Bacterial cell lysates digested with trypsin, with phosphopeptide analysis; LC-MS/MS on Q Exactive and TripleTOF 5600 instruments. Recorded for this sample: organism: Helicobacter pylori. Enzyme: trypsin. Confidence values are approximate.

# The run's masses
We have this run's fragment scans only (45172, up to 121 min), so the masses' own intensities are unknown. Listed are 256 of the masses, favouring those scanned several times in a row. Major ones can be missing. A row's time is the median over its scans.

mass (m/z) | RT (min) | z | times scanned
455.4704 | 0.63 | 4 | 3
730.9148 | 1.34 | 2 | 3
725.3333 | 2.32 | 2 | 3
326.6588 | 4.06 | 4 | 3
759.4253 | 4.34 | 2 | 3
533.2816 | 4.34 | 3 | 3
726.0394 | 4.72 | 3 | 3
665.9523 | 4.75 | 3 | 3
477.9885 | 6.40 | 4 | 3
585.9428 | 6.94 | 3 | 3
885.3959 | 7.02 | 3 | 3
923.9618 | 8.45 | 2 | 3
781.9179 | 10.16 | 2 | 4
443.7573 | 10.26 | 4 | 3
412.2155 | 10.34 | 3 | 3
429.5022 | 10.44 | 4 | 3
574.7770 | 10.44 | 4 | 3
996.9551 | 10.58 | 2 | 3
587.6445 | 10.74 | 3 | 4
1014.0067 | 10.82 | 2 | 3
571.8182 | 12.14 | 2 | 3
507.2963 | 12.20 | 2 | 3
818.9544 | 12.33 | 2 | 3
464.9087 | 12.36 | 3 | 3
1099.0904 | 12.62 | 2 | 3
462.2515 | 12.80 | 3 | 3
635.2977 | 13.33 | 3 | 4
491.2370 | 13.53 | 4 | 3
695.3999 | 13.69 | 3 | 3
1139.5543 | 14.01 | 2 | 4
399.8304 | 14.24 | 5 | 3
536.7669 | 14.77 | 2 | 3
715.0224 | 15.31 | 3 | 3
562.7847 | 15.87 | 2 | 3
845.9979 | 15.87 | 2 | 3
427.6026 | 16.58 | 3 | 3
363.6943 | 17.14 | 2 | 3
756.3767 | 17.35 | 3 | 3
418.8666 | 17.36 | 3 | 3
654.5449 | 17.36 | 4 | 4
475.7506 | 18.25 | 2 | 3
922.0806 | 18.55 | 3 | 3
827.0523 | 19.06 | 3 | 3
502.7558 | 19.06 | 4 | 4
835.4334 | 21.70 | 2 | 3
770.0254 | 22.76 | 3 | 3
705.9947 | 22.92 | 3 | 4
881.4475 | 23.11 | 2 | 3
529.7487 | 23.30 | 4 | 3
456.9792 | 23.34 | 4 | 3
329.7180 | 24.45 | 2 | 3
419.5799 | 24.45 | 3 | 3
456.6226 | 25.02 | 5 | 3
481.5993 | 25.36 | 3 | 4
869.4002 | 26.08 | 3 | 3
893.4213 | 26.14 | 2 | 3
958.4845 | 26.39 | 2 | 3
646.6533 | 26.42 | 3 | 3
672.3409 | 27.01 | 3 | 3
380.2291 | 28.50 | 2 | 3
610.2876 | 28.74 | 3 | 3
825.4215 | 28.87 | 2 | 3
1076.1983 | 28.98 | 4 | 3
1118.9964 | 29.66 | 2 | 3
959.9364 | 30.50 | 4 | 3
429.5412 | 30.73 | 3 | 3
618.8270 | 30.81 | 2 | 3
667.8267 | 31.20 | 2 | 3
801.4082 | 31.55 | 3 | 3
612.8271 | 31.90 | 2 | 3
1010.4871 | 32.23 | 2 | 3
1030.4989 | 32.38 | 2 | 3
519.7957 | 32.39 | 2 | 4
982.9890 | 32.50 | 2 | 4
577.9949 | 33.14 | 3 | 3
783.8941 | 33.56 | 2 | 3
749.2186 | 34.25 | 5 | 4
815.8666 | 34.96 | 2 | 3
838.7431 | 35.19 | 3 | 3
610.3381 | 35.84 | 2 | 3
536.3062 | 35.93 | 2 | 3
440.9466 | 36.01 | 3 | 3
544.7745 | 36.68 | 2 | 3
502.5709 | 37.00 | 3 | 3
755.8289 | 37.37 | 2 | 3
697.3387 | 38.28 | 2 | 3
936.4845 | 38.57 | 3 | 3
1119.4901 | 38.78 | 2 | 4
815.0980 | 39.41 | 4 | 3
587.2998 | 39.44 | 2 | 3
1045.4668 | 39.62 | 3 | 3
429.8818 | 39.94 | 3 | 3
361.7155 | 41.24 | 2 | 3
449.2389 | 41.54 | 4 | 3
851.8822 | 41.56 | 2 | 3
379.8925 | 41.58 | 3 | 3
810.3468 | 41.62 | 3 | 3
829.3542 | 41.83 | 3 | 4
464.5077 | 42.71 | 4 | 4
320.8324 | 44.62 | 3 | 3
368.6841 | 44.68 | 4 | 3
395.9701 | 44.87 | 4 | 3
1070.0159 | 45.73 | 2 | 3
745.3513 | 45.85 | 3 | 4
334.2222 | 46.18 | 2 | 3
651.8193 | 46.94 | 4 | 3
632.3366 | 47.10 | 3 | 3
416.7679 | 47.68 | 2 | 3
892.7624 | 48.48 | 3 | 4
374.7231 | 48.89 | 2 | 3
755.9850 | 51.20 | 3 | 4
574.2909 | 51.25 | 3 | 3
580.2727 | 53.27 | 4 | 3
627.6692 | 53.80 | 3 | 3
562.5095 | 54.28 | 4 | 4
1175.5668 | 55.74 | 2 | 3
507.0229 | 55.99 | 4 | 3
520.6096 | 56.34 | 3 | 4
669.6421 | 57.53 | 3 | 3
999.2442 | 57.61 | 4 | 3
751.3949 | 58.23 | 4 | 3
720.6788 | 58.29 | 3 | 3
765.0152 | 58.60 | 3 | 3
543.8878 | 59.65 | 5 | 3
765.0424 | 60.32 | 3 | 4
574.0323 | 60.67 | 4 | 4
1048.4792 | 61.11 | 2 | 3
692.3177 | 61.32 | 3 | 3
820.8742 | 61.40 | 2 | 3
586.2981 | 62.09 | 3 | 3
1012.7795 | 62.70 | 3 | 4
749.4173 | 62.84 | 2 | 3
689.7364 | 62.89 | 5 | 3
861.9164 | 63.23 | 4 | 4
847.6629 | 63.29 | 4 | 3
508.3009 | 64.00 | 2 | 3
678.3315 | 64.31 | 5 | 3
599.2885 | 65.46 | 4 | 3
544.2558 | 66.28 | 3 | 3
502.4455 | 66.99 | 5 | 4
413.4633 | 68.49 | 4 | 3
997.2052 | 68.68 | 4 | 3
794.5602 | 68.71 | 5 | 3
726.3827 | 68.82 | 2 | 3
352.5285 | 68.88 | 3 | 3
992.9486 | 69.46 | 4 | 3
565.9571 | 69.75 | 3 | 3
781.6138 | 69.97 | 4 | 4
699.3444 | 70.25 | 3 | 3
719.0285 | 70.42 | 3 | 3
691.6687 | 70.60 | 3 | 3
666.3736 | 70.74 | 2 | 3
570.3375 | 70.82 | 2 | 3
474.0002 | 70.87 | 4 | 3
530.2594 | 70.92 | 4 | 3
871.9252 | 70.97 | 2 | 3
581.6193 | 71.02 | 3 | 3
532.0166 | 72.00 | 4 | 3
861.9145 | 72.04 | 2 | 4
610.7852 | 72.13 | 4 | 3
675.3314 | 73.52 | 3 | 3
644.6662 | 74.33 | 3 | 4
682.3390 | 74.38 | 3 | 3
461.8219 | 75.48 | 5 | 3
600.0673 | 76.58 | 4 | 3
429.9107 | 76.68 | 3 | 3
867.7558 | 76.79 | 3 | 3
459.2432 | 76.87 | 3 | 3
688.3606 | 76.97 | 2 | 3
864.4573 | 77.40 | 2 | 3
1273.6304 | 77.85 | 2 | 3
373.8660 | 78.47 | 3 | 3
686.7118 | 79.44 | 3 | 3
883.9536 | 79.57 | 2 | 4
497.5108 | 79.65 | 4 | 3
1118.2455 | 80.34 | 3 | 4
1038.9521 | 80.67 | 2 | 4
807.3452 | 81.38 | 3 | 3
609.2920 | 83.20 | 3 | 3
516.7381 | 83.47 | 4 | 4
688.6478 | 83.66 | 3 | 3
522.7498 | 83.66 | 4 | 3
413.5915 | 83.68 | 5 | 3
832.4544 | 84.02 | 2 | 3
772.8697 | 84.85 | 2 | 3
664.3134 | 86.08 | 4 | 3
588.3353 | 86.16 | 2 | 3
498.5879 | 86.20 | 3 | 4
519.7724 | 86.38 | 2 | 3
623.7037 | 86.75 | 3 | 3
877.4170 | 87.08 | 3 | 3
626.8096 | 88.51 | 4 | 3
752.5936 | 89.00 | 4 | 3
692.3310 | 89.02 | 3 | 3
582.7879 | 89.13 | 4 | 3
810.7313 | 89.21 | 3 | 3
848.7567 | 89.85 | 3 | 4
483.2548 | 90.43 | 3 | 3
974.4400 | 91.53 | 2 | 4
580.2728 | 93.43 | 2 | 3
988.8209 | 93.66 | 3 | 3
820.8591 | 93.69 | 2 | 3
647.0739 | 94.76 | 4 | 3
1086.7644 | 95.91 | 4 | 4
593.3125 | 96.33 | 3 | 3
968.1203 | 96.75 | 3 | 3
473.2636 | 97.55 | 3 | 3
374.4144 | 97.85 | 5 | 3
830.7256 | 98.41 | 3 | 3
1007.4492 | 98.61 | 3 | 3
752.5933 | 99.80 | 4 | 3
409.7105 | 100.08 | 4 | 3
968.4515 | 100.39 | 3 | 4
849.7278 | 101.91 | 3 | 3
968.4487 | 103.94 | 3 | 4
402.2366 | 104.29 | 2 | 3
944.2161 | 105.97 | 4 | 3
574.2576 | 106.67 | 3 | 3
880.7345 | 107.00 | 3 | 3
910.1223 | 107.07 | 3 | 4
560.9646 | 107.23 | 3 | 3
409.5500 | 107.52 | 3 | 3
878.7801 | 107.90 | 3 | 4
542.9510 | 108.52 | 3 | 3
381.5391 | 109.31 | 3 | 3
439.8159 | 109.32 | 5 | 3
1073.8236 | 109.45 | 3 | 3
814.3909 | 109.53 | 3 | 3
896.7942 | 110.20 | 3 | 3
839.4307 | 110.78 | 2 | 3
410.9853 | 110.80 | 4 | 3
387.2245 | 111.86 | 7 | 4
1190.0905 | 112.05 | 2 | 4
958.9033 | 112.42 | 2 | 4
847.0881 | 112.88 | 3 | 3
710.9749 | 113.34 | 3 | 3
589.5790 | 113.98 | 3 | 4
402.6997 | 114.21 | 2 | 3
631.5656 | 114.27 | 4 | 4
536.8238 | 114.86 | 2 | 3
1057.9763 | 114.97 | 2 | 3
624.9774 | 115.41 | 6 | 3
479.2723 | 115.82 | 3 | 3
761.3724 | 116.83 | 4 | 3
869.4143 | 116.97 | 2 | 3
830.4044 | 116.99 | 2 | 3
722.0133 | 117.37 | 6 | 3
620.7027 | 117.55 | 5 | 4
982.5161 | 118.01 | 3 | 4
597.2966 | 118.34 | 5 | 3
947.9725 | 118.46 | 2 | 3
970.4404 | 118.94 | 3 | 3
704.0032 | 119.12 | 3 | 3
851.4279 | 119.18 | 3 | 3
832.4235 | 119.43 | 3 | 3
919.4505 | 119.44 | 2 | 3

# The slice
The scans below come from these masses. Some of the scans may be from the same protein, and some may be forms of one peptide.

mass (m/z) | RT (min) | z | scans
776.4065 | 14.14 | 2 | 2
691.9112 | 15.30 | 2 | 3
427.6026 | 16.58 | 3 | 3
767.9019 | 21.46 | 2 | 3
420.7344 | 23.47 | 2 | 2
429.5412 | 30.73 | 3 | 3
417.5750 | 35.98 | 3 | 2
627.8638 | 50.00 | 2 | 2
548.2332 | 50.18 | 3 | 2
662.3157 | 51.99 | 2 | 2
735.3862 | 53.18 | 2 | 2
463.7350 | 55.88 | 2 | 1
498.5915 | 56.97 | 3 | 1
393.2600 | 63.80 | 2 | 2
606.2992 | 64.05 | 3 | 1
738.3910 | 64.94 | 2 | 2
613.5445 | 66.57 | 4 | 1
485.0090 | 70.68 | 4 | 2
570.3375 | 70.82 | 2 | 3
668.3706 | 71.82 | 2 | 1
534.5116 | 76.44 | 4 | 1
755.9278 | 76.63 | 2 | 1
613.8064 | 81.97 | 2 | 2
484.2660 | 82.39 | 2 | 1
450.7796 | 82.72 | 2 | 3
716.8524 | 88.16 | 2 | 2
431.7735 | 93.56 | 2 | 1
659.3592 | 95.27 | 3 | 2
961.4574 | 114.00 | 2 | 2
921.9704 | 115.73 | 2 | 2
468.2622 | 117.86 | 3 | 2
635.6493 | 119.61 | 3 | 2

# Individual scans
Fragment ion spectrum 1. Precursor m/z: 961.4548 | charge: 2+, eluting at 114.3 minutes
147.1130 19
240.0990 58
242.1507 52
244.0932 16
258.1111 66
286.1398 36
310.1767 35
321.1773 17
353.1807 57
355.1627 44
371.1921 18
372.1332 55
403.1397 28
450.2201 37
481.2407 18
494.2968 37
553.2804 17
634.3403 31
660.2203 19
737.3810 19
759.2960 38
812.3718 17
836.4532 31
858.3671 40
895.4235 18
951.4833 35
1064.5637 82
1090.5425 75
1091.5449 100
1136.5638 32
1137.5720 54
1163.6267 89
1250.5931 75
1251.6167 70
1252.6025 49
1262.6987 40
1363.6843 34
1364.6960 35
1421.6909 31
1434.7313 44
Matched peaks: 147.11 is y1; 310.18 is y2; 494.30 is y4; 737.38 is y6; 836.45 is y7; 951.48 is y8; 1064.56 is y9; 1163.63 is y10; 1262.70 is y11; 372.13 is b3; 660.22 is b5; 759.30 is b6; 858.37 is b7; 403.14 is internal NC(cam)Q
Matches:
- C(cam)PNC(cam)QVVIDVNEALYK - high
Protein: DUF2130 domain-containing protein (F7218_06250, A0A7K1P1I7)

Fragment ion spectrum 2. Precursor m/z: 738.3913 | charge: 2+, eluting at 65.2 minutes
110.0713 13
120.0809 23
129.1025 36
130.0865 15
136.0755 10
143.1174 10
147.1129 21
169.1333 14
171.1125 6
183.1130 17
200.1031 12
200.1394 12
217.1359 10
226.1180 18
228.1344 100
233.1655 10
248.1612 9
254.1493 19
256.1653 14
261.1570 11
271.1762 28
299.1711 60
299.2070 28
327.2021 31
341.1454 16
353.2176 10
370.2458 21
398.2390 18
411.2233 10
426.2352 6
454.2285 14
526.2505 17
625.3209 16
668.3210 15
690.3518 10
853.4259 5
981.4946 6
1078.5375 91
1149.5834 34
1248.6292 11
Matched peaks: 147.11 is y1; 248.16 is y2; 411.22 is y3; 526.25 is y4; 625.32 is y5; 853.43 is y7; 981.49 is y8; 1078.54 is y9; 1149.58 is y10; 1248.63 is y11; 228.13 is b3; 327.20 is b4; 398.24 is b5; 129.10 is y1-H2O; 130.09 is y1-NH3; 200.14 is a3; 299.21 is a4; 370.25 is a5; 143.12 is internal VA-CO; 171.11 is internal VA; 226.12 is internal PQ; 256.17 is internal GVV; 341.15 is internal PQD; 454.23 is internal PQDI; 668.32 is internal PQDIVD; 136.08 is imm(Y)
Matches:
- AGVVAPQDIVDYTK - very high
Protein: DUF1104 domain-containing protein (F7218_05370, A0A7K1P0Q4)

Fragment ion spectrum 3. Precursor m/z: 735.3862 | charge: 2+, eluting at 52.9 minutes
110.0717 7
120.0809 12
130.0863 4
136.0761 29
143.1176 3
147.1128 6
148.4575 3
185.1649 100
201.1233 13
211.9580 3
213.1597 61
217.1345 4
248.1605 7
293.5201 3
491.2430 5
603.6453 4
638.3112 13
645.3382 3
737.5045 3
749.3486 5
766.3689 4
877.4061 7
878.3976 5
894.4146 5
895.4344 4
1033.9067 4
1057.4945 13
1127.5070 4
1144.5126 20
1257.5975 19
Matched peaks: 147.11 is y1; 248.16 is y2; 491.24 is y4; 638.31 is y5; 766.37 is y6; 894.41 is y7; 1057.49 is y8; 1144.51 is y9; 1257.60 is y10; 213.16 is b2; 130.09 is y1-NH3; 749.35 is y6-NH3; 877.41 is y7-NH3; 1127.51 is y9-NH3; 185.16 is a2; 201.12 is internal LS; 120.08 is imm(F); 136.08 is imm(Y); 878.40 is y7-NH3 isotope
Matches:
- IVLSYQQFNETK - very high
Protein: Outer membrane protein (HK440_04060, A0AAE7AR21)

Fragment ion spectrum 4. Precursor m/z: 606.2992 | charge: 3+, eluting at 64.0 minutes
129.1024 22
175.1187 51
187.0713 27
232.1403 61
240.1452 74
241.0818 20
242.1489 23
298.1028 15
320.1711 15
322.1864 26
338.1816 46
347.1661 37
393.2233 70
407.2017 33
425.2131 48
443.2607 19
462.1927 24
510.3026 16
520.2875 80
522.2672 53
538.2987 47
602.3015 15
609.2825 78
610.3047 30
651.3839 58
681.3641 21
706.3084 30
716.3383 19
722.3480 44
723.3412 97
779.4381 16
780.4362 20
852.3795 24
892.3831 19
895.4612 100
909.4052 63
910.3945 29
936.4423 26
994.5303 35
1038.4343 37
Matched peaks: 175.12 is y1; 322.19 is y2; 393.22 is y3; 522.27 is y4; 723.34 is y6; 852.38 is y7; 909.41 is y8; 338.18 is b3; 425.21 is b4; 538.30 is b5; 651.38 is b6; 779.44 is b7; 706.31 is y6-NH3; 892.38 is y8-NH3; 320.17 is b3-H2O; 407.20 is b4-H2O; 520.29 is b5-H2O; 510.30 is a5; 187.07 is internal EG; 242.15 is internal IQ; 910.39 is y8 isotope
Matches:
- SLHSIIQEGENSEAFR - very high
Protein: DUF3971 domain-containing protein (F7218_05790, A0A7K1P0Y6)

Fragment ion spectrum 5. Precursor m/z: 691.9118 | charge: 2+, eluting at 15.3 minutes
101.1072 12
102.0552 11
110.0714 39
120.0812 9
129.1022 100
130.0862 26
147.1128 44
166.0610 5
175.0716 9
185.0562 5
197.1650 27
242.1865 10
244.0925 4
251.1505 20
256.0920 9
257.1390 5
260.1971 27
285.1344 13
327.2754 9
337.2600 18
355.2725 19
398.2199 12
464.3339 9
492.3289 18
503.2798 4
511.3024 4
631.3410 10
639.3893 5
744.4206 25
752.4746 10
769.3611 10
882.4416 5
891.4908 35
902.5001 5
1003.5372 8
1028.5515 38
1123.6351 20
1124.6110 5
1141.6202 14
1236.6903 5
Matched peaks: 147.11 is y1; 260.20 is y2; 503.28 is y4; 631.34 is y5; 744.42 is y6; 891.49 is y7; 1028.55 is y8; 1141.62 is y9; 242.19 is b2; 355.27 is b3; 492.33 is b4; 639.39 is b5; 752.47 is b6; 1123.64 is b9; 1236.69 is b10; 129.10 is y1-H2O; 130.09 is y1-NH3; 1124.61 is y9-NH3; 337.26 is b3-H2O; 101.11 is a1; 327.28 is a3; 464.33 is a4; 244.09 is internal NE; 251.15 is internal IH; 257.14 is internal HF-CO; 285.13 is internal HF; 398.22 is internal IHF; 511.30 is internal LIHF; 102.06 is imm(E); 110.07 is imm(H); 120.08 is imm(F)
Matches:
- KLIHFLQNELK - very high
Protein: Isocitrate dehydrogenase [NADP] (icd, P56063)

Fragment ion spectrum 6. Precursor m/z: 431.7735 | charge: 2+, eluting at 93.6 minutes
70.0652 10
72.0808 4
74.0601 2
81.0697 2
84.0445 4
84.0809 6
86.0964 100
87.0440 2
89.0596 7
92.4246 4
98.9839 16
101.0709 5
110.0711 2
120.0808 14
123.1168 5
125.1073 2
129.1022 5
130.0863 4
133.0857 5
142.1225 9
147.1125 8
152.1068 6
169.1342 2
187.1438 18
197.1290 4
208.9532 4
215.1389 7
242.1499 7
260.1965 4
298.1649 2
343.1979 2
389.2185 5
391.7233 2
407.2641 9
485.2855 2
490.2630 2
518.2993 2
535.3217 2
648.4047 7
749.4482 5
Matched peaks: 147.11 is y1; 260.20 is y2; 407.26 is y3; 535.32 is y4; 648.40 is y5; 749.45 is y6; 215.14 is b2; 129.10 is y1-H2O; 130.09 is y1-NH3; 518.30 is y4-NH3; 197.13 is b2-H2O; 187.14 is a2; 242.15 is internal LQ; 343.20 is internal TLQ; 389.22 is internal LQF; 490.26 is internal TLQF; 74.06 is imm(T); 84.04 is imm(Q-NH3); 84.08 is imm(K-NH3); 86.10 is imm(L/I); 101.07 is imm(Q); 120.08 is imm(F)
Matches:
- LTLQFLK - high
Protein: DUF3971 domain-containing protein (F7218_05790, A0A7K1P0Y6)

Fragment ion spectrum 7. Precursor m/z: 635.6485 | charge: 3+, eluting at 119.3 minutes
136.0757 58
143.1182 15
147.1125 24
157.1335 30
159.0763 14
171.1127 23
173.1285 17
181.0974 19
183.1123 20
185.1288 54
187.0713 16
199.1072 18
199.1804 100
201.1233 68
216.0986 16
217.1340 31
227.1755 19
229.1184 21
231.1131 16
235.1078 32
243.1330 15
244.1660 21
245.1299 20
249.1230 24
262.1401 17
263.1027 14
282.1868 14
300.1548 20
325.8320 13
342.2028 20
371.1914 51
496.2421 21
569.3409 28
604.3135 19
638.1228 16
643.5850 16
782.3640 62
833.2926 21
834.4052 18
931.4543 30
Matched peaks: nothing assigned
Matches: not identified

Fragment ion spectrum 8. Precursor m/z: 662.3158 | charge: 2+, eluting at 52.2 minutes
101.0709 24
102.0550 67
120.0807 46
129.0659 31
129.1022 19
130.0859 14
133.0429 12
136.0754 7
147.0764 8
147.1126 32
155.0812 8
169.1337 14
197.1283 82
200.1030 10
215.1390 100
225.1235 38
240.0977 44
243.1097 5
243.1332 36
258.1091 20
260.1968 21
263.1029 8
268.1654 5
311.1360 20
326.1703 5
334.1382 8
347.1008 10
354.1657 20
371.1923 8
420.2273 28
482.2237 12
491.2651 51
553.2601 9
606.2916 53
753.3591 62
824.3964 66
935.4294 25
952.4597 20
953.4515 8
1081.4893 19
Matched peaks: 147.11 is y1; 260.20 is y2; 420.23 is y3; 491.27 is y4; 606.29 is y5; 753.36 is y6; 824.40 is y7; 952.46 is y8; 1081.49 is y9; 243.13 is b2; 129.10 is y1-H2O; 130.09 is y1-NH3; 935.43 is y8-NH3; 225.12 is b2-H2O; 354.17 is b3-H2O; 482.22 is b4-H2O; 553.26 is b5-H2O; 102.06 is a1; 215.14 is a2; 200.10 is internal QA; 240.10 is internal EQ-H2O; 258.11 is internal EQ; 263.10 is internal FD; 334.14 is internal AFD; 347.10 is internal DAC(cam); 371.19 is internal LEQ; 101.07 is imm(Q); 120.08 is imm(F); 133.04 is imm(C(cam)); 953.45 is y8 isotope
Matches:
- ELEQAFDAC(cam)LK - very high
Protein: Tryptophan synthase beta chain (trpB, P56142)

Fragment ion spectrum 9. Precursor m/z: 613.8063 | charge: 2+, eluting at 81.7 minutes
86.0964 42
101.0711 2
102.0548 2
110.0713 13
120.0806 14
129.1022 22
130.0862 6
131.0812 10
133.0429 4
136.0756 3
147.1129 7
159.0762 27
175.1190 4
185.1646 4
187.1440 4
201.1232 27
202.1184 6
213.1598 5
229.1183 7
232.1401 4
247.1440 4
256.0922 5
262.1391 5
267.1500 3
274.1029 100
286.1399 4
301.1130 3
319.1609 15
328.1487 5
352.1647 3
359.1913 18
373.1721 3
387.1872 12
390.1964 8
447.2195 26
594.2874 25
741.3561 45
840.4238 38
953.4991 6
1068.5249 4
Matched peaks: 147.11 is y1; 262.14 is y2; 319.16 is y3; 390.20 is y4; 447.22 is y5; 594.29 is y6; 741.36 is y7; 840.42 is y8; 953.50 is y9; 1068.52 is y10; 159.08 is b2; 274.10 is b3; 387.19 is b4; 129.10 is y1-H2O; 130.09 is y1-NH3; 373.17 is y4-NH3; 256.09 is b3-H2O; 131.08 is a2; 359.19 is a4; 185.16 is internal IV-CO; 201.12 is internal DI-CO; 213.16 is internal IV; 229.12 is internal DI; 247.14 is internal VF; 286.14 is internal GDI; 301.11 is internal GAGD; 352.16 is internal FFG; 86.10 is imm(L/I); 120.08 is imm(F)
Matches:
- TGDIVFFGAGDK - very high
Protein: a variant or close relative of Aspartate--tRNA(Asp/Asn) ligase (aspS, Q9ZLL9)

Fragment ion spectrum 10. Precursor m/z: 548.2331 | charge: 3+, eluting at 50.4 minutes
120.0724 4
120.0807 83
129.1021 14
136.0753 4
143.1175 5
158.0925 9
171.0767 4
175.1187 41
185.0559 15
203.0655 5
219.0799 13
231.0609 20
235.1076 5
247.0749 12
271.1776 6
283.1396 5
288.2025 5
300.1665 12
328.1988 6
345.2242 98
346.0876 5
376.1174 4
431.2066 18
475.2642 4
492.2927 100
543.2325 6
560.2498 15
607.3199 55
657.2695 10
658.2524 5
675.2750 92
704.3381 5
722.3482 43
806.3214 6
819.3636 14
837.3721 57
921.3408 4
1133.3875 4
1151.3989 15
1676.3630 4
Matched peaks: 175.12 is y1; 288.20 is y2; 345.22 is y3; 492.29 is y4; 607.32 is y5; 722.35 is y6; 837.37 is y7; 300.17 is b3; 431.21 is b4; 560.25 is b5; 675.28 is b6; 806.32 is b7; 921.34 is b8; 1151.40 is b10; 158.09 is y1-NH3; 271.18 is y2-NH3; 328.20 is y3-NH3; 475.26 is y4-NH3; 704.34 is y6-H2O; 819.36 is y7-H2O; 283.14 is b3-NH3; 657.27 is b6-H2O; 658.25 is b6-NH3; 1133.39 is b10-H2O; 203.07 is internal DD-CO; 219.08 is internal DM-CO; 231.06 is internal DD; 247.07 is internal DM; 346.09 is internal DDD; 376.12 is internal MED; 120.08 is imm(F)
Matches:
- KGNMEDMDDDFGLR - very high
Protein: DUF1104 domain-containing protein (F7218_05370, A0A7K1P0Q4)

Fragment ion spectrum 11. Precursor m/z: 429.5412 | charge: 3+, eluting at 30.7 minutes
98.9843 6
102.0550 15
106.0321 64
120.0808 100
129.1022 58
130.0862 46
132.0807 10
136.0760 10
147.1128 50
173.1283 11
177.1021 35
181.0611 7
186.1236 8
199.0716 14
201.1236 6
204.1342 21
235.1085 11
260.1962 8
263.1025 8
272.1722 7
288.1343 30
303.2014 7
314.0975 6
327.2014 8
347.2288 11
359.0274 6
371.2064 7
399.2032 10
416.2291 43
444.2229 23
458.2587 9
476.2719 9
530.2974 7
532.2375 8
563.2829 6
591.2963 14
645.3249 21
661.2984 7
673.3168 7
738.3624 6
Matched peaks: 147.11 is y1; 129.10 is y1-H2O; 130.09 is y1-NH3; 102.06 is imm(E); 120.08 is imm(F)
Matches:
- MQTDGALEFFK - low
Protein: Site-specific integrase (CV728_06595, A0A518YGD9), if the peptide is right

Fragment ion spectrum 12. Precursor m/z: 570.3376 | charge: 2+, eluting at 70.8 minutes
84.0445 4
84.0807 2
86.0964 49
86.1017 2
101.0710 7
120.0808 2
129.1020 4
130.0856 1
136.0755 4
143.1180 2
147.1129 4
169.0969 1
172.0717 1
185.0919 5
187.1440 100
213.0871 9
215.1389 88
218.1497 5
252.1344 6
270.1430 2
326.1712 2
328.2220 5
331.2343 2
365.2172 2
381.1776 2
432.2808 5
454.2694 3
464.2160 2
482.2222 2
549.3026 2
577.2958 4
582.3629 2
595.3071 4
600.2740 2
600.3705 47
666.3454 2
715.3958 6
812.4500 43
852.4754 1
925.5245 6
Matched peaks: 147.11 is y1; 218.15 is y2; 331.23 is y3; 432.28 is y4; 600.37 is y6; 715.40 is y7; 812.45 is y8; 215.14 is b2; 328.22 is b3; 129.10 is y1-H2O; 130.09 is y1-NH3; 582.36 is y6-H2O; 454.27 is y9-H2O++; 187.14 is a2; 169.10 is internal PA; 185.09 is internal PD-CO; 213.09 is internal PD; 252.13 is internal PAT-H2O; 270.14 is internal PAT; 326.17 is internal LPD; 381.18 is internal PDPA; 482.22 is internal PDPAT; 595.31 is internal PDPATL; 84.08 is imm(K-NH3); 86.10 is imm(L/I)
Matches:
- TLLPDPATLAK - very high
Protein: Saccharopine dehydrogenase family protein (HG562_07480, A0AAE7PD45)

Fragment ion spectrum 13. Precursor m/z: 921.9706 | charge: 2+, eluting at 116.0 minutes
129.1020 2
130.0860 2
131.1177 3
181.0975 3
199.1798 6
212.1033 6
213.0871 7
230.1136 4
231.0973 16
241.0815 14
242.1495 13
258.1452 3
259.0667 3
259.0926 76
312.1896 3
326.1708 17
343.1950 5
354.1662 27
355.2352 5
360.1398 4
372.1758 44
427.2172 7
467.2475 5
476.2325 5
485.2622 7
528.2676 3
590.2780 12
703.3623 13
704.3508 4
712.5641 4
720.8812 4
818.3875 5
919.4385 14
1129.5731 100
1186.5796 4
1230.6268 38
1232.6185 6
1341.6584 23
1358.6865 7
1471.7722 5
Matched peaks: 476.23 is y4; 590.28 is y5; 703.36 is y6; 818.39 is y7; 919.44 is y8; 1129.57 is y10; 1230.63 is y11; 1358.69 is y12; 1471.77 is y13; 259.09 is b2; 372.18 is b3; 485.26 is b4; 129.10 is y1-H2O; 130.09 is y1-NH3; 258.15 is y2-H2O; 1341.66 is y12-NH3; 241.08 is b2-H2O; 354.17 is b3-H2O; 467.25 is b4-H2O; 231.10 is a2; 212.10 is internal QT-H2O; 230.11 is internal QT; 242.15 is internal LQ; 312.19 is internal TPL; 343.20 is internal LQT; 355.24 is internal ILQ; 427.22 is internal PLTN(deam)
Matches:
- EEILQTPLTN(deam)LNAEEK - high
Protein: Arginine--tRNA ligase (argS, A0A7K1NYI5)

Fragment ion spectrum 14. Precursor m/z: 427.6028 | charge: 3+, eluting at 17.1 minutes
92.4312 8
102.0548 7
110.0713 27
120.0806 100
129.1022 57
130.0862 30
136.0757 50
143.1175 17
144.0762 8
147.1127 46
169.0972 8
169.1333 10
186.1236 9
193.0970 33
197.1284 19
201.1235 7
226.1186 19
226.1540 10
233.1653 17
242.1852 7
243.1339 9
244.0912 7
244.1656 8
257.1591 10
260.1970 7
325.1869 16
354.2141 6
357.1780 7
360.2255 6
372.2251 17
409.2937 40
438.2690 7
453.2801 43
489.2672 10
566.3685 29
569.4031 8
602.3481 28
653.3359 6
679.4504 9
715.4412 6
Matched peaks: 147.11 is y1; 360.23 is y3; 489.27 is y4; 602.35 is y5; 715.44 is y6; 226.15 is b2; 354.21 is b3; 453.28 is b4; 566.37 is b5; 679.45 is b6; 129.10 is y1-H2O; 130.09 is y1-NH3; 169.10 is b3-NH3++; 325.19 is internal PQV; 357.18 is internal LEN; 438.27 is internal PQVL; 102.05 is imm(E)
Matches:
- KPQVLLLENVK - very high
Protein: DNA (cytosine-5-)-methyltransferase (DB721_05170, A0A7Z6SRH3)

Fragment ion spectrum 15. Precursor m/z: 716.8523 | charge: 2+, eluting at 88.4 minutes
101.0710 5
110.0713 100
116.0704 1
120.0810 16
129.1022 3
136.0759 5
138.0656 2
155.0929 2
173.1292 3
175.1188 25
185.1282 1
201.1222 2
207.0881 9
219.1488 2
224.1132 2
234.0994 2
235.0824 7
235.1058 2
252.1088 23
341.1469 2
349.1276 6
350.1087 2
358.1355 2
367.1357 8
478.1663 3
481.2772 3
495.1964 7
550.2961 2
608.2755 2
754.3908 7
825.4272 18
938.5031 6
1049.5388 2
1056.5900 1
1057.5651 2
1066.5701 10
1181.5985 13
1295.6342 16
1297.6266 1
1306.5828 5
Matched peaks: 175.12 is y1; 550.30 is y4; 754.39 is y6; 825.43 is y7; 938.50 is y8; 1066.57 is y9; 1181.60 is y10; 1295.63 is y11; 252.11 is b2; 367.14 is b3; 495.20 is b4; 608.28 is b5; 1049.54 is y9-NH3; 234.10 is b2-H2O; 235.08 is b2-NH3; 349.13 is b3-H2O; 350.11 is b3-NH3; 478.17 is b4-NH3; 224.11 is a2; 185.13 is internal IA; 358.14 is internal NDQ; 101.07 is imm(Q); 110.07 is imm(H); 120.08 is imm(F)
Matches:
- HNDQIAGFFIDR - very high
Protein: Chemotaxis protein CheW (cheW, O25152)

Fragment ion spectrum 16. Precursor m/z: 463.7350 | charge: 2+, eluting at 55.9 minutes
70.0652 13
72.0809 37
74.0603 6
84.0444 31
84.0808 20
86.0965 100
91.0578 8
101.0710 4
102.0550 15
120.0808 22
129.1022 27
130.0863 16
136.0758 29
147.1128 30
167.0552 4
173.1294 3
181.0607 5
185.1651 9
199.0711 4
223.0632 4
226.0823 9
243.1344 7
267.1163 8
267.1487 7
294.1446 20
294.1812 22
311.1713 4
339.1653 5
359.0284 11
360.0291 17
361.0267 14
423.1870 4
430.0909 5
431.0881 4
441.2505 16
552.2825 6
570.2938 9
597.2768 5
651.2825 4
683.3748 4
Matched peaks: 147.11 is y1; 294.18 is y2; 441.25 is y3; 570.29 is y4; 683.37 is y5; 129.10 is y1-H2O; 130.09 is y1-NH3; 552.28 is y4-H2O; 226.08 is b2-H2O; 339.17 is b3-H2O; 102.06 is a1; 243.13 is internal LE; 84.04 is imm(E-H2O); 84.08 is imm(K-NH3); 86.10 is imm(L/I); 120.08 is imm(F)
Matches:
- ENLEFFK - very high
Protein: tRNA pseudouridine synthase D (truD, A0A4Y4XCI4)

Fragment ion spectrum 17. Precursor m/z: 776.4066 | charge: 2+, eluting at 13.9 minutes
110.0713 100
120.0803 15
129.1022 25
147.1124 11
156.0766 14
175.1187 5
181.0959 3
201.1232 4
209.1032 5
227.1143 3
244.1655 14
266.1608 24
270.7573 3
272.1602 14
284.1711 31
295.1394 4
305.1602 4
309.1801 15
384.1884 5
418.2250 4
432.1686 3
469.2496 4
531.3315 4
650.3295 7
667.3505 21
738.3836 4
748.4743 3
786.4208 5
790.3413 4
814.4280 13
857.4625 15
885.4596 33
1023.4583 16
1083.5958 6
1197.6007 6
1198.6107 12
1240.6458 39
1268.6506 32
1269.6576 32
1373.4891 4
Matched peaks: 147.11 is y1; 284.17 is y2; 469.25 is y4; 738.38 is y7; 667.35 is b5; 814.43 is b6; 885.46 is b7; 1197.60 is b10; 1268.65 is b11; 129.10 is y1-H2O; 266.16 is y2-H2O; 227.11 is b2-NH3; 650.33 is b5-NH3; 786.42 is a6; 857.46 is a7; 1240.65 is a11; 201.12 is internal SI; 209.10 is internal AH; 384.19 is internal APTN; 110.07 is imm(H); 120.08 is imm(F); 1269.66 is b11 isotope
Matches:
- RSIFYFAPTNAHK - very high
Protein: HP0268 domain-containing protein (B0X56_02555, A0A024C420)

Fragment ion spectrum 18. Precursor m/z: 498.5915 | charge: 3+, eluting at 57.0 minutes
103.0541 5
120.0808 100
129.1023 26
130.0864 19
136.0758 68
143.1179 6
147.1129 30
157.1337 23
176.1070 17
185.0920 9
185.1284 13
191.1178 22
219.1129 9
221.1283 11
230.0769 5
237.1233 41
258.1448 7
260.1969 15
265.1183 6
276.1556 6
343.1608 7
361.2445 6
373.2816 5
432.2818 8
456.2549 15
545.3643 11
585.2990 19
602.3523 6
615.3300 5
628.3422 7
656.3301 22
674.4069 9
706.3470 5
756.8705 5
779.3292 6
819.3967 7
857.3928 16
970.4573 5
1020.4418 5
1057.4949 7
Matched peaks: nothing assigned
Matches: no confident match

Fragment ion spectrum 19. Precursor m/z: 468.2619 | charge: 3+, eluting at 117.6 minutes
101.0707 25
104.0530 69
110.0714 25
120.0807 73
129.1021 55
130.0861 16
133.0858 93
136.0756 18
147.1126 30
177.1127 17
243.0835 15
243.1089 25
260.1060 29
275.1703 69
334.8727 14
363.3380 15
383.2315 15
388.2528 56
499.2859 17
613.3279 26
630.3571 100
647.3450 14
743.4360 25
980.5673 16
Matched peaks: 147.11 is y1; 275.17 is y3; 388.25 is y4; 630.36 is y6; 743.44 is y7; 260.11 is b2; 129.10 is y1-H2O; 130.09 is y1-NH3; 499.29 is y5-NH3; 613.33 is y6-NH3; 243.08 is b2-NH3; 243.11 is internal NQ; 101.07 is imm(Q); 104.05 is imm(M)
Matches:
- MQSLSLLNQLGAK - very high
Protein: DUF904 domain-containing protein (DD776_02260, A0A3N5C890)

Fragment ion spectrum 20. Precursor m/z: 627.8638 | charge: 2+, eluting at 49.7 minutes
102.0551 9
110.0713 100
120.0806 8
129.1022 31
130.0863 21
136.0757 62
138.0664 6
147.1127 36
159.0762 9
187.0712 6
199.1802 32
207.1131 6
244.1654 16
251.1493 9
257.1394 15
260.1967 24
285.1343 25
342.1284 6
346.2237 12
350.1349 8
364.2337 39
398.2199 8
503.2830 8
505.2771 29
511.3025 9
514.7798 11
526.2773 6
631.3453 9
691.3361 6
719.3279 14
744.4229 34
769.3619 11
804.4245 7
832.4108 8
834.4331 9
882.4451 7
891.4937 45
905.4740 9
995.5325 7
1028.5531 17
Relative to scan 5, the neutral mass is about 128.10 Da lighter. Shared peaks include that scan's y1, y2, y4, y5, y6, y7 and y8. Moved by the same mass: scan 5's b4 to 364.23 (b3 here), b5 to 511.30 (b4 here), b9 to 995.53 (b8 here).
Matched peaks: 147.11 is y1; 260.20 is y2; 503.28 is y4; 631.35 is y5; 744.42 is y6; 891.49 is y7; 1028.55 is y8; 514.78 is y8++; 364.23 is b3; 511.30 is b4; 995.53 is b8; 129.10 is y1-H2O; 130.09 is y1-NH3; 346.22 is b3-H2O; 199.18 is a2; 251.15 is internal IH; 257.14 is internal HF-CO; 285.13 is internal HF; 398.22 is internal IHF; 526.28 is internal HFLQ; 102.06 is imm(E); 110.07 is imm(H); 120.08 is imm(F)
Matches:
- LIHFLQNELK - very high
Protein: Isocitrate dehydrogenase [NADP] (icd, P56063)

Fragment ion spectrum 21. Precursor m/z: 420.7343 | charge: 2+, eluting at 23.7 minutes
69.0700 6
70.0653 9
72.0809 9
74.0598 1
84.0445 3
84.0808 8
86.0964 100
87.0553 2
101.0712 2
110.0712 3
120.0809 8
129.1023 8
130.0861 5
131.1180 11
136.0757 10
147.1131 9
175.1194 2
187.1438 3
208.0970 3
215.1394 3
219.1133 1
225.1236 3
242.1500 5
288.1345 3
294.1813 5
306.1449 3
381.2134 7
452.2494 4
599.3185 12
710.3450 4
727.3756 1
Matched peaks: 147.11 is y1; 294.18 is y2; 381.21 is y3; 452.25 is y4; 599.32 is y5; 727.38 is y6; 242.15 is b2; 129.10 is y1-H2O; 130.09 is y1-NH3; 710.35 is y6-NH3; 225.12 is b2-NH3; 219.11 is internal FA; 288.13 is internal FAS-H2O; 306.14 is internal FAS; 84.04 is imm(Q-NH3); 84.08 is imm(K-NH3); 86.10 is imm(L/I); 101.07 is imm(Q); 120.08 is imm(F)
Matches:
- IQFASFK - very high
Protein: DUF3971 domain-containing protein (F7218_05790, A0A7K1P0Y6)

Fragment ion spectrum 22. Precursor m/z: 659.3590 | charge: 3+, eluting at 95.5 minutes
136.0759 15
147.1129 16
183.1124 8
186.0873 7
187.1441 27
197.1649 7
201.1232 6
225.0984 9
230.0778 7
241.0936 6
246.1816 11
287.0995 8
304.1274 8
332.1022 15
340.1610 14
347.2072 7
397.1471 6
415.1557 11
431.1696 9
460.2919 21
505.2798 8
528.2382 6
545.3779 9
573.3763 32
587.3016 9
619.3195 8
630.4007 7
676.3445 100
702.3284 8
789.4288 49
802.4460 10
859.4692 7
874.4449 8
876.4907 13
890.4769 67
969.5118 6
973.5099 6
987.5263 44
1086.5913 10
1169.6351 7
Matched peaks: 147.11 is y1; 246.18 is y2; 505.28 is y4; 619.32 is y5; 676.34 is y6; 789.43 is y7; 890.48 is y8; 347.21 is b3; 460.29 is b4; 573.38 is b5; 630.40 is b6; 802.45 is b8; 859.47 is b9; 987.53 is b10; 1086.59 is b11; 969.51 is b10-H2O; 1169.64 is b12-H2O; 545.38 is a5; 183.11 is internal VT-H2O; 186.09 is internal GQ; 201.12 is internal VT; 230.08 is internal GGD; 287.10 is internal GGDG; 332.10 is internal GNC(cam); 431.17 is internal GNC(cam)V
Matches:
- KFALIGGDGQVTLGNC(cam)VVK - very high
Protein: ATP-dependent protease subunit HslV (hslV, Q9ZLW2)

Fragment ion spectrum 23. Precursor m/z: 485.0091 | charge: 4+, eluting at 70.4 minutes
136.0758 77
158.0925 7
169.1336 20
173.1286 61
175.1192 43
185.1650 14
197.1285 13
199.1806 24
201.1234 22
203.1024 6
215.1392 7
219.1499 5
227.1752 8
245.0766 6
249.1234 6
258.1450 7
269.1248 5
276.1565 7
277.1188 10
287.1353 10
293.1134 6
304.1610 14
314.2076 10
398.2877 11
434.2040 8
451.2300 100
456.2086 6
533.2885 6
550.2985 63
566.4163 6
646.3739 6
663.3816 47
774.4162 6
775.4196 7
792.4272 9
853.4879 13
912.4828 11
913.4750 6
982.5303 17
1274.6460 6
Matched peaks: 175.12 is y1; 304.16 is y2; 451.23 is y3; 550.30 is y4; 663.38 is y5; 792.43 is y6; 398.29 is b3; 853.49 is b8; 982.53 is b9; 1274.65 is b11; 158.09 is y1-NH3; 287.14 is y2-NH3; 434.20 is y3-NH3; 774.42 is y6-H2O; 169.13 is internal PV-CO; 197.13 is internal PV; 245.08 is internal DE; 249.12 is internal FE-CO; 277.12 is internal FE; 293.11 is internal EY; 456.21 is internal PVGSD; 136.08 is imm(Y)
Matches:
- RKLPVGSDEYELVFER - very high
Protein: Competence protein (AA973_05590, A0A024C9F8)

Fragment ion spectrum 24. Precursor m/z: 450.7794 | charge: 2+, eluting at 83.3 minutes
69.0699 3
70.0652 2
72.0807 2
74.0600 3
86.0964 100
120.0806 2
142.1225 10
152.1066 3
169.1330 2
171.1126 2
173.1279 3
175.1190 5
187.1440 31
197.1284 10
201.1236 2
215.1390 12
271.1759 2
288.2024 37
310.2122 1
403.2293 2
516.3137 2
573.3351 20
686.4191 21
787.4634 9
Matched peaks: 175.12 is y1; 288.20 is y2; 403.23 is y3; 516.31 is y4; 573.34 is y5; 686.42 is y6; 787.46 is y7; 215.14 is b2; 271.18 is y2-NH3; 197.13 is b2-H2O; 310.21 is b3-H2O; 187.14 is a2; 171.11 is internal LG; 74.06 is imm(T); 86.10 is imm(L/I)
Matches:
- ITLGLDLR - very high
Protein: Protein translocase subunit SecD (secD, O26074)

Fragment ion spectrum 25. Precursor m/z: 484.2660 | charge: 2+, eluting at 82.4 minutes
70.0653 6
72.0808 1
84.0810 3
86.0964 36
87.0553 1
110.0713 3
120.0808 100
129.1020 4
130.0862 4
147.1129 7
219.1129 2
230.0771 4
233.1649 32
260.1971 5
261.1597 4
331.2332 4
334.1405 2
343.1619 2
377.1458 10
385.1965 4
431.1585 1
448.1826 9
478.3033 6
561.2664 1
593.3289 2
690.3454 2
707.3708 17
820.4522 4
Matched peaks: 147.11 is y1; 260.20 is y2; 331.23 is y3; 478.30 is y4; 593.33 is y5; 707.37 is y6; 820.45 is y7; 261.16 is b2; 129.10 is y1-H2O; 130.09 is y1-NH3; 233.16 is a2; 219.11 is internal FA; 230.08 is internal ND; 334.14 is internal DFA; 343.16 is internal LND; 377.15 is internal NDF; 448.18 is internal NDFA; 84.08 is imm(K-NH3); 86.10 is imm(L/I); 87.06 is imm(N); 120.08 is imm(F)
Matches:
- FLNDFALK - very high
Protein: a variant or close relative of 3,4-dihydroxy-2-butanone 4-phosphate synthase (ribB, O25484)

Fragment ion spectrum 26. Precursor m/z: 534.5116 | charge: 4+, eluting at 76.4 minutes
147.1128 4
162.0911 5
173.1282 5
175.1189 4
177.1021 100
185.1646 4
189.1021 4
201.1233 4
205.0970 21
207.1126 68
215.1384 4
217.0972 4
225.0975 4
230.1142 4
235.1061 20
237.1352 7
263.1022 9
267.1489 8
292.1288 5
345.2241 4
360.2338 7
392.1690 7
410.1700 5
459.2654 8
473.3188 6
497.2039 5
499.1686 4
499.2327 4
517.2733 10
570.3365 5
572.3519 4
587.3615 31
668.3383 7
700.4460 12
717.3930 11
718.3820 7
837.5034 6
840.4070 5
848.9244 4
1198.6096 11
Matched peaks: 147.11 is y1; 360.23 is y3; 473.32 is y4; 587.36 is y5; 700.45 is y6; 837.50 is y7; 1198.61 is y10; 668.34 is y11++; 848.92 is y14++; 205.10 is b2; 292.13 is b3; 570.34 is y5-NH3; 840.41 is y14-NH3++; 177.10 is a2; 207.11 is internal FS-CO; 217.10 is internal FS-H2O; 225.10 is internal HS; 235.11 is internal FS; 237.14 is internal VH; 263.10 is internal FD; 410.17 is internal FFD; 497.20 is internal SFFD; 499.17 is internal HSNC(cam); 499.23 is internal FDVH
Matches:
- GFSFFDVHSNC(cam)HINLGRK - very high
Protein: 2-oxoglutarate ferredoxin oxidoreductase subunit beta (korB, A0A024BZG2)

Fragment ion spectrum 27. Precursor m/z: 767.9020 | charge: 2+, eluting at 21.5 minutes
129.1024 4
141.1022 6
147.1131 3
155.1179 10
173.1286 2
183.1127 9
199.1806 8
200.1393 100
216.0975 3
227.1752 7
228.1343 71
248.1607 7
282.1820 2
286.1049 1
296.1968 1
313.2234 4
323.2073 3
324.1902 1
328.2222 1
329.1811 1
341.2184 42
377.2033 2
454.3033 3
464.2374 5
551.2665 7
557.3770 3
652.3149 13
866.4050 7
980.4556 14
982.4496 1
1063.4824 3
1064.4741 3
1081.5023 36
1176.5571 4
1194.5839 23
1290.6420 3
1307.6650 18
Matched peaks: 147.11 is y1; 248.16 is y2; 377.20 is y3; 464.24 is y4; 551.27 is y5; 652.31 is y6; 866.41 is y8; 980.46 is y9; 1081.50 is y10; 1194.58 is y11; 1307.67 is y12; 228.13 is b2; 341.22 is b3; 454.30 is b4; 129.10 is y1-H2O; 1063.48 is y10-H2O; 1064.47 is y10-NH3; 1290.64 is y12-NH3; 323.21 is b3-H2O; 324.19 is b3-NH3; 200.14 is a2; 313.22 is a3; 199.18 is internal IL-CO; 216.10 is internal TN; 227.18 is internal IL; 328.22 is internal LLT; 329.18 is internal LTN
Matches:
- NILLTNVDTSSETK - very high
Protein: SurA protein (F7209_04140, A0ABD6HJ24)

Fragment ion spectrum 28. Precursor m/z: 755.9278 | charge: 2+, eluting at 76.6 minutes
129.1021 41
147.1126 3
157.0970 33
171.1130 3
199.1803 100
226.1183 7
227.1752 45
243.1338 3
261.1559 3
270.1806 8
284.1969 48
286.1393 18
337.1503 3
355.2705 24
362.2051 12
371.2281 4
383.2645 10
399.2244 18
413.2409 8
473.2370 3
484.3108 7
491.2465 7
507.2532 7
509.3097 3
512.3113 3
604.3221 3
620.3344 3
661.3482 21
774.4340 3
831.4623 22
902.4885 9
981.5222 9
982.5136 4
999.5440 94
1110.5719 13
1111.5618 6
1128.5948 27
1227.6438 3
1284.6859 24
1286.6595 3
Matched peaks: 147.11 is y1; 261.16 is y2; 362.21 is y3; 491.25 is y4; 604.32 is y5; 661.35 is y6; 774.43 is y7; 831.46 is y8; 902.49 is y9; 999.54 is y10; 1128.59 is y11; 1227.64 is y12; 1284.69 is y13; 227.18 is b2; 284.20 is b3; 383.26 is b4; 512.31 is b5; 129.10 is y1-H2O; 473.24 is y4-H2O; 981.52 is y10-H2O; 982.51 is y10-NH3; 1110.57 is y11-H2O; 1111.56 is y11-NH3; 199.18 is a2; 355.27 is a4; 484.31 is a5; 157.10 is internal GV; 171.11 is internal IG; 226.12 is internal PAG; 243.13 is internal LE; 270.18 is internal IGV; 286.14 is internal GVE; 399.22 is internal IGVE; 413.24 is internal LGLE; 509.31 is internal PAGLGL
Matches:
- LIGVEPAGLGLETNK - very high
Protein: Tryptophan synthase beta chain (trpB, P56142)

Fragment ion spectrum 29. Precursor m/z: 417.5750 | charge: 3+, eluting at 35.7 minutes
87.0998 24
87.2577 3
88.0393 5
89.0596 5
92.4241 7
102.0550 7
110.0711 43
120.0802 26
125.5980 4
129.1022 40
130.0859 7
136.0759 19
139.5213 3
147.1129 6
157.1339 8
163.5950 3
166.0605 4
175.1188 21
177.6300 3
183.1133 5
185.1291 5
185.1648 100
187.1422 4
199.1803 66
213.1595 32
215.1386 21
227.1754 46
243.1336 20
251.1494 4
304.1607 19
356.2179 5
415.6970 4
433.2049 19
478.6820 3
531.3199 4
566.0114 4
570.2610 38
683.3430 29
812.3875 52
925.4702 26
Matched peaks: 175.12 is y1; 304.16 is y2; 433.20 is y3; 570.26 is y4; 683.34 is y5; 812.39 is y6; 925.47 is y7; 213.16 is b2; 185.16 is a2; 199.18 is internal LI-CO; 215.14 is internal LE-CO; 227.18 is internal LI; 243.13 is internal LE; 251.15 is internal LH; 356.22 is internal ILE; 102.06 is imm(E); 110.07 is imm(H)
Matches:
- VLILELHEER - very high
Protein: Dihydrofolate synthase/folylpolyglutamate synthase (RGC53_03910, A0AAW8XCW2)

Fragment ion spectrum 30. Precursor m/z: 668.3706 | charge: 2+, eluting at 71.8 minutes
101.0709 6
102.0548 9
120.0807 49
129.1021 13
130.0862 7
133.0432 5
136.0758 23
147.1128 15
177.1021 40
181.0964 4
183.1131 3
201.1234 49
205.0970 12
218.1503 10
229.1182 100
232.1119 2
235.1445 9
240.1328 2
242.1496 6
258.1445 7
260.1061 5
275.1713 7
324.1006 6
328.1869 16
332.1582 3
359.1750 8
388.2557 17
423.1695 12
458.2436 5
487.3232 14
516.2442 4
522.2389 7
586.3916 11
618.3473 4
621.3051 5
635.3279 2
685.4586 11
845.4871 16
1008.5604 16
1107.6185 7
Matched peaks: 147.11 is y1; 275.17 is y2; 388.26 is y3; 487.32 is y4; 586.39 is y5; 685.46 is y6; 845.49 is y7; 1008.56 is y8; 1107.62 is y9; 229.12 is b2; 328.19 is b3; 129.10 is y1-H2O; 130.09 is y1-NH3; 258.14 is y2-NH3; 201.12 is a2; 232.11 is internal C(cam)V-CO; 242.15 is internal LQ; 260.11 is internal C(cam)V; 324.10 is internal YC(cam); 359.18 is internal C(cam)VV; 423.17 is internal VYC(cam); 458.24 is internal C(cam)VVV; 522.24 is internal VYC(cam)V; 101.07 is imm(Q); 102.05 is imm(E); 133.04 is imm(C(cam)); 136.08 is imm(Y)
Matches:
- VEVYC(cam)VVVLQK - very high
Protein: Flagellar assembly factor FliW (fliW, A0A2A6UW12)

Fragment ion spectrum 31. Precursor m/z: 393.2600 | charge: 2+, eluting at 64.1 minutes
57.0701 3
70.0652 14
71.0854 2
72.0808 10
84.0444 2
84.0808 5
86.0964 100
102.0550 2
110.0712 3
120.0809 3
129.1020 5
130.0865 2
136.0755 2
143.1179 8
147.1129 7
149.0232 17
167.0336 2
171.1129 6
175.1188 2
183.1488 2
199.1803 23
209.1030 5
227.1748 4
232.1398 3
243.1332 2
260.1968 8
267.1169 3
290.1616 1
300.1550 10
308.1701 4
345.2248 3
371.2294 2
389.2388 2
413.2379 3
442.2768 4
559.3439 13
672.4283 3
Matched peaks: 147.11 is y1; 260.20 is y2; 389.24 is y3; 559.34 is y5; 672.43 is y6; 227.17 is b2; 129.10 is y1-H2O; 130.09 is y1-NH3; 371.23 is y3-H2O; 199.18 is a2; 143.12 is internal LG-CO; 171.11 is internal LG; 243.13 is internal IE; 300.16 is internal GIE; 413.24 is internal LGIE; 84.04 is imm(E-H2O); 84.08 is imm(K-NH3); 86.10 is imm(L/I); 102.06 is imm(E)
Matches:
- LLGIEIK - high
Protein: Arginine--tRNA ligase (argS, A0A7K1NYI5)

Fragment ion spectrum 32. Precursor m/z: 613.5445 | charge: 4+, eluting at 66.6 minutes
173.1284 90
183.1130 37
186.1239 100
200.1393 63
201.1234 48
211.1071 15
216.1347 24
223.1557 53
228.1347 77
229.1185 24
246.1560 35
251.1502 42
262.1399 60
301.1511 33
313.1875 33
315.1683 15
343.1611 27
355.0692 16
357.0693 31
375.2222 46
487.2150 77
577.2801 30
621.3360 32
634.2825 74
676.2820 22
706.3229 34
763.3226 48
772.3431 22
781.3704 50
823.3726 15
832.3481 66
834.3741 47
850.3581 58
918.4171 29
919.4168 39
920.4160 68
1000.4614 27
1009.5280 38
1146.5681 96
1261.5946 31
Matched peaks: 262.14 is y2; 375.22 is y3; 577.28 is y5; 706.32 is y6; 834.37 is y7; 1146.57 is y10; 1261.59 is y11; 186.12 is b1; 301.15 is b2; 487.22 is b4; 634.28 is b5; 763.32 is b6; 850.36 is b7; 832.35 is b7-H2O; 173.13 is internal SL-CO; 183.11 is internal SL-H2O; 200.14 is internal LN-CO; 201.12 is internal SL; 216.13 is internal SK; 228.13 is internal LN; 229.12 is internal LD; 313.19 is internal PSK; 315.17 is internal SLN; 343.16 is internal NLD
Matches:
- (cam)-KDDAFESLNLDPSKQESDLDK - moderate
Protein: SPOR domain-containing protein (F7218_00255, A0A7K1NY59), if the peptide is right

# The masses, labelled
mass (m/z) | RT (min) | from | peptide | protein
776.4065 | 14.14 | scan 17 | RSIFYFAPTNAHK | HP0268 domain-containing protein (A0A024C420)
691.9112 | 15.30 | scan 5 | KLIHFLQNELK | icd
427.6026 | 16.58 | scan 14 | KPQVLLLENVK | DNA (cytosine-5-)-methyltransferase (A0A7Z6SRH3)
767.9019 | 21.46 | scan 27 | NILLTNVDTSSETK | SurA protein (A0ABD6HJ24)
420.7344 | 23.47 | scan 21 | IQFASFK | DUF3971 domain-containing protein (A0A7K1P0Y6)
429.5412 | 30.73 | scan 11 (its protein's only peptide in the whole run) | MQTDGALEFFK (uncertain) | Site-specific integrase (A0A518YGD9), if the peptide is right (rests on one peptide)
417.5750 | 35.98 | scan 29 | VLILELHEER | Dihydrofolate synthase/folylpolyglutamate synthase (A0AAW8XCW2)
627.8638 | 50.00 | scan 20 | LIHFLQNELK | icd
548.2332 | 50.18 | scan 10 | KGNMEDMDDDFGLR | DUF1104 domain-containing protein (A0A7K1P0Q4)
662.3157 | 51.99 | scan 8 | ELEQAFDAC(cam)LK | trpB
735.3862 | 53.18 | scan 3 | IVLSYQQFNETK | Outer membrane protein (A0AAE7AR21)
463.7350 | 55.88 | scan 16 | ENLEFFK | truD
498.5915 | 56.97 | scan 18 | unassigned | -
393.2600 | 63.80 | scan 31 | LLGIEIK | argS
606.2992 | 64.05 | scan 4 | SLHSIIQEGENSEAFR | DUF3971 domain-containing protein (A0A7K1P0Y6)
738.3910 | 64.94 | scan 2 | AGVVAPQDIVDYTK | DUF1104 domain-containing protein (A0A7K1P0Q4)
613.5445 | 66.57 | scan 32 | (cam)-KDDAFESLNLDPSKQESDLDK (uncertain) | SPOR domain-containing protein (A0A7K1NY59), if the peptide is right
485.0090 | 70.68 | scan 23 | RKLPVGSDEYELVFER | Competence protein (A0A024C9F8)
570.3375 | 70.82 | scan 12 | TLLPDPATLAK | Saccharopine dehydrogenase family protein (A0AAE7PD45)
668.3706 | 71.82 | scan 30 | VEVYC(cam)VVVLQK | fliW
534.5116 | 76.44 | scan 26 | GFSFFDVHSNC(cam)HINLGRK | korB
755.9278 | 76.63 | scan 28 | LIGVEPAGLGLETNK | trpB
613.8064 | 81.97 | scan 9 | TGDIVFFGAGDK | a variant or close relative of aspS
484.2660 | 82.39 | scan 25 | FLNDFALK | a variant or close relative of ribB
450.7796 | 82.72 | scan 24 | ITLGLDLR | secD
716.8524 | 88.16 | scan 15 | HNDQIAGFFIDR | cheW
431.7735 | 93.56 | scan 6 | LTLQFLK | DUF3971 domain-containing protein (A0A7K1P0Y6)
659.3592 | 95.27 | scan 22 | KFALIGGDGQVTLGNC(cam)VVK | hslV
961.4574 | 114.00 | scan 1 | C(cam)PNC(cam)QVVIDVNEALYK | DUF2130 domain-containing protein (A0A7K1P1I7)
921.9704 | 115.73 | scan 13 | EEILQTPLTN(deam)LNAEEK | argS
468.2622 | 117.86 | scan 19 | MQSLSLLNQLGAK | DUF904 domain-containing protein (A0A3N5C890)
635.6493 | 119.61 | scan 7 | unassigned | -

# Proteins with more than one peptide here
- Scans 2 and 10: 2 peptides of DUF1104 domain-containing protein (F7218_05370, A0A7K1P0Q4). These scans cover residues 35-48 and 98-111 of its 156 residues.
- Scans 4, 6 and 21: 3 peptides of DUF3971 domain-containing protein (F7218_05790, A0A7K1P0Y6). These scans cover residues 235-241, 369-375 and 489-504 of its 977 residues.
- Scans 5 and 20: 2 peptides of Isocitrate dehydrogenase [NADP] (icd, P56063). These scans cover residues 183-193 of its 425 residues.
- Scans 8 and 28: 2 peptides of Tryptophan synthase beta chain (trpB, P56142). These scans cover residues 25-35 and 250-264 of its 393 residues.
- Scans 13 and 31: 2 peptides of Arginine--tRNA ligase (argS, A0A7K1NYI5). These scans cover residues 442-457 and 528-534 of its 541 residues.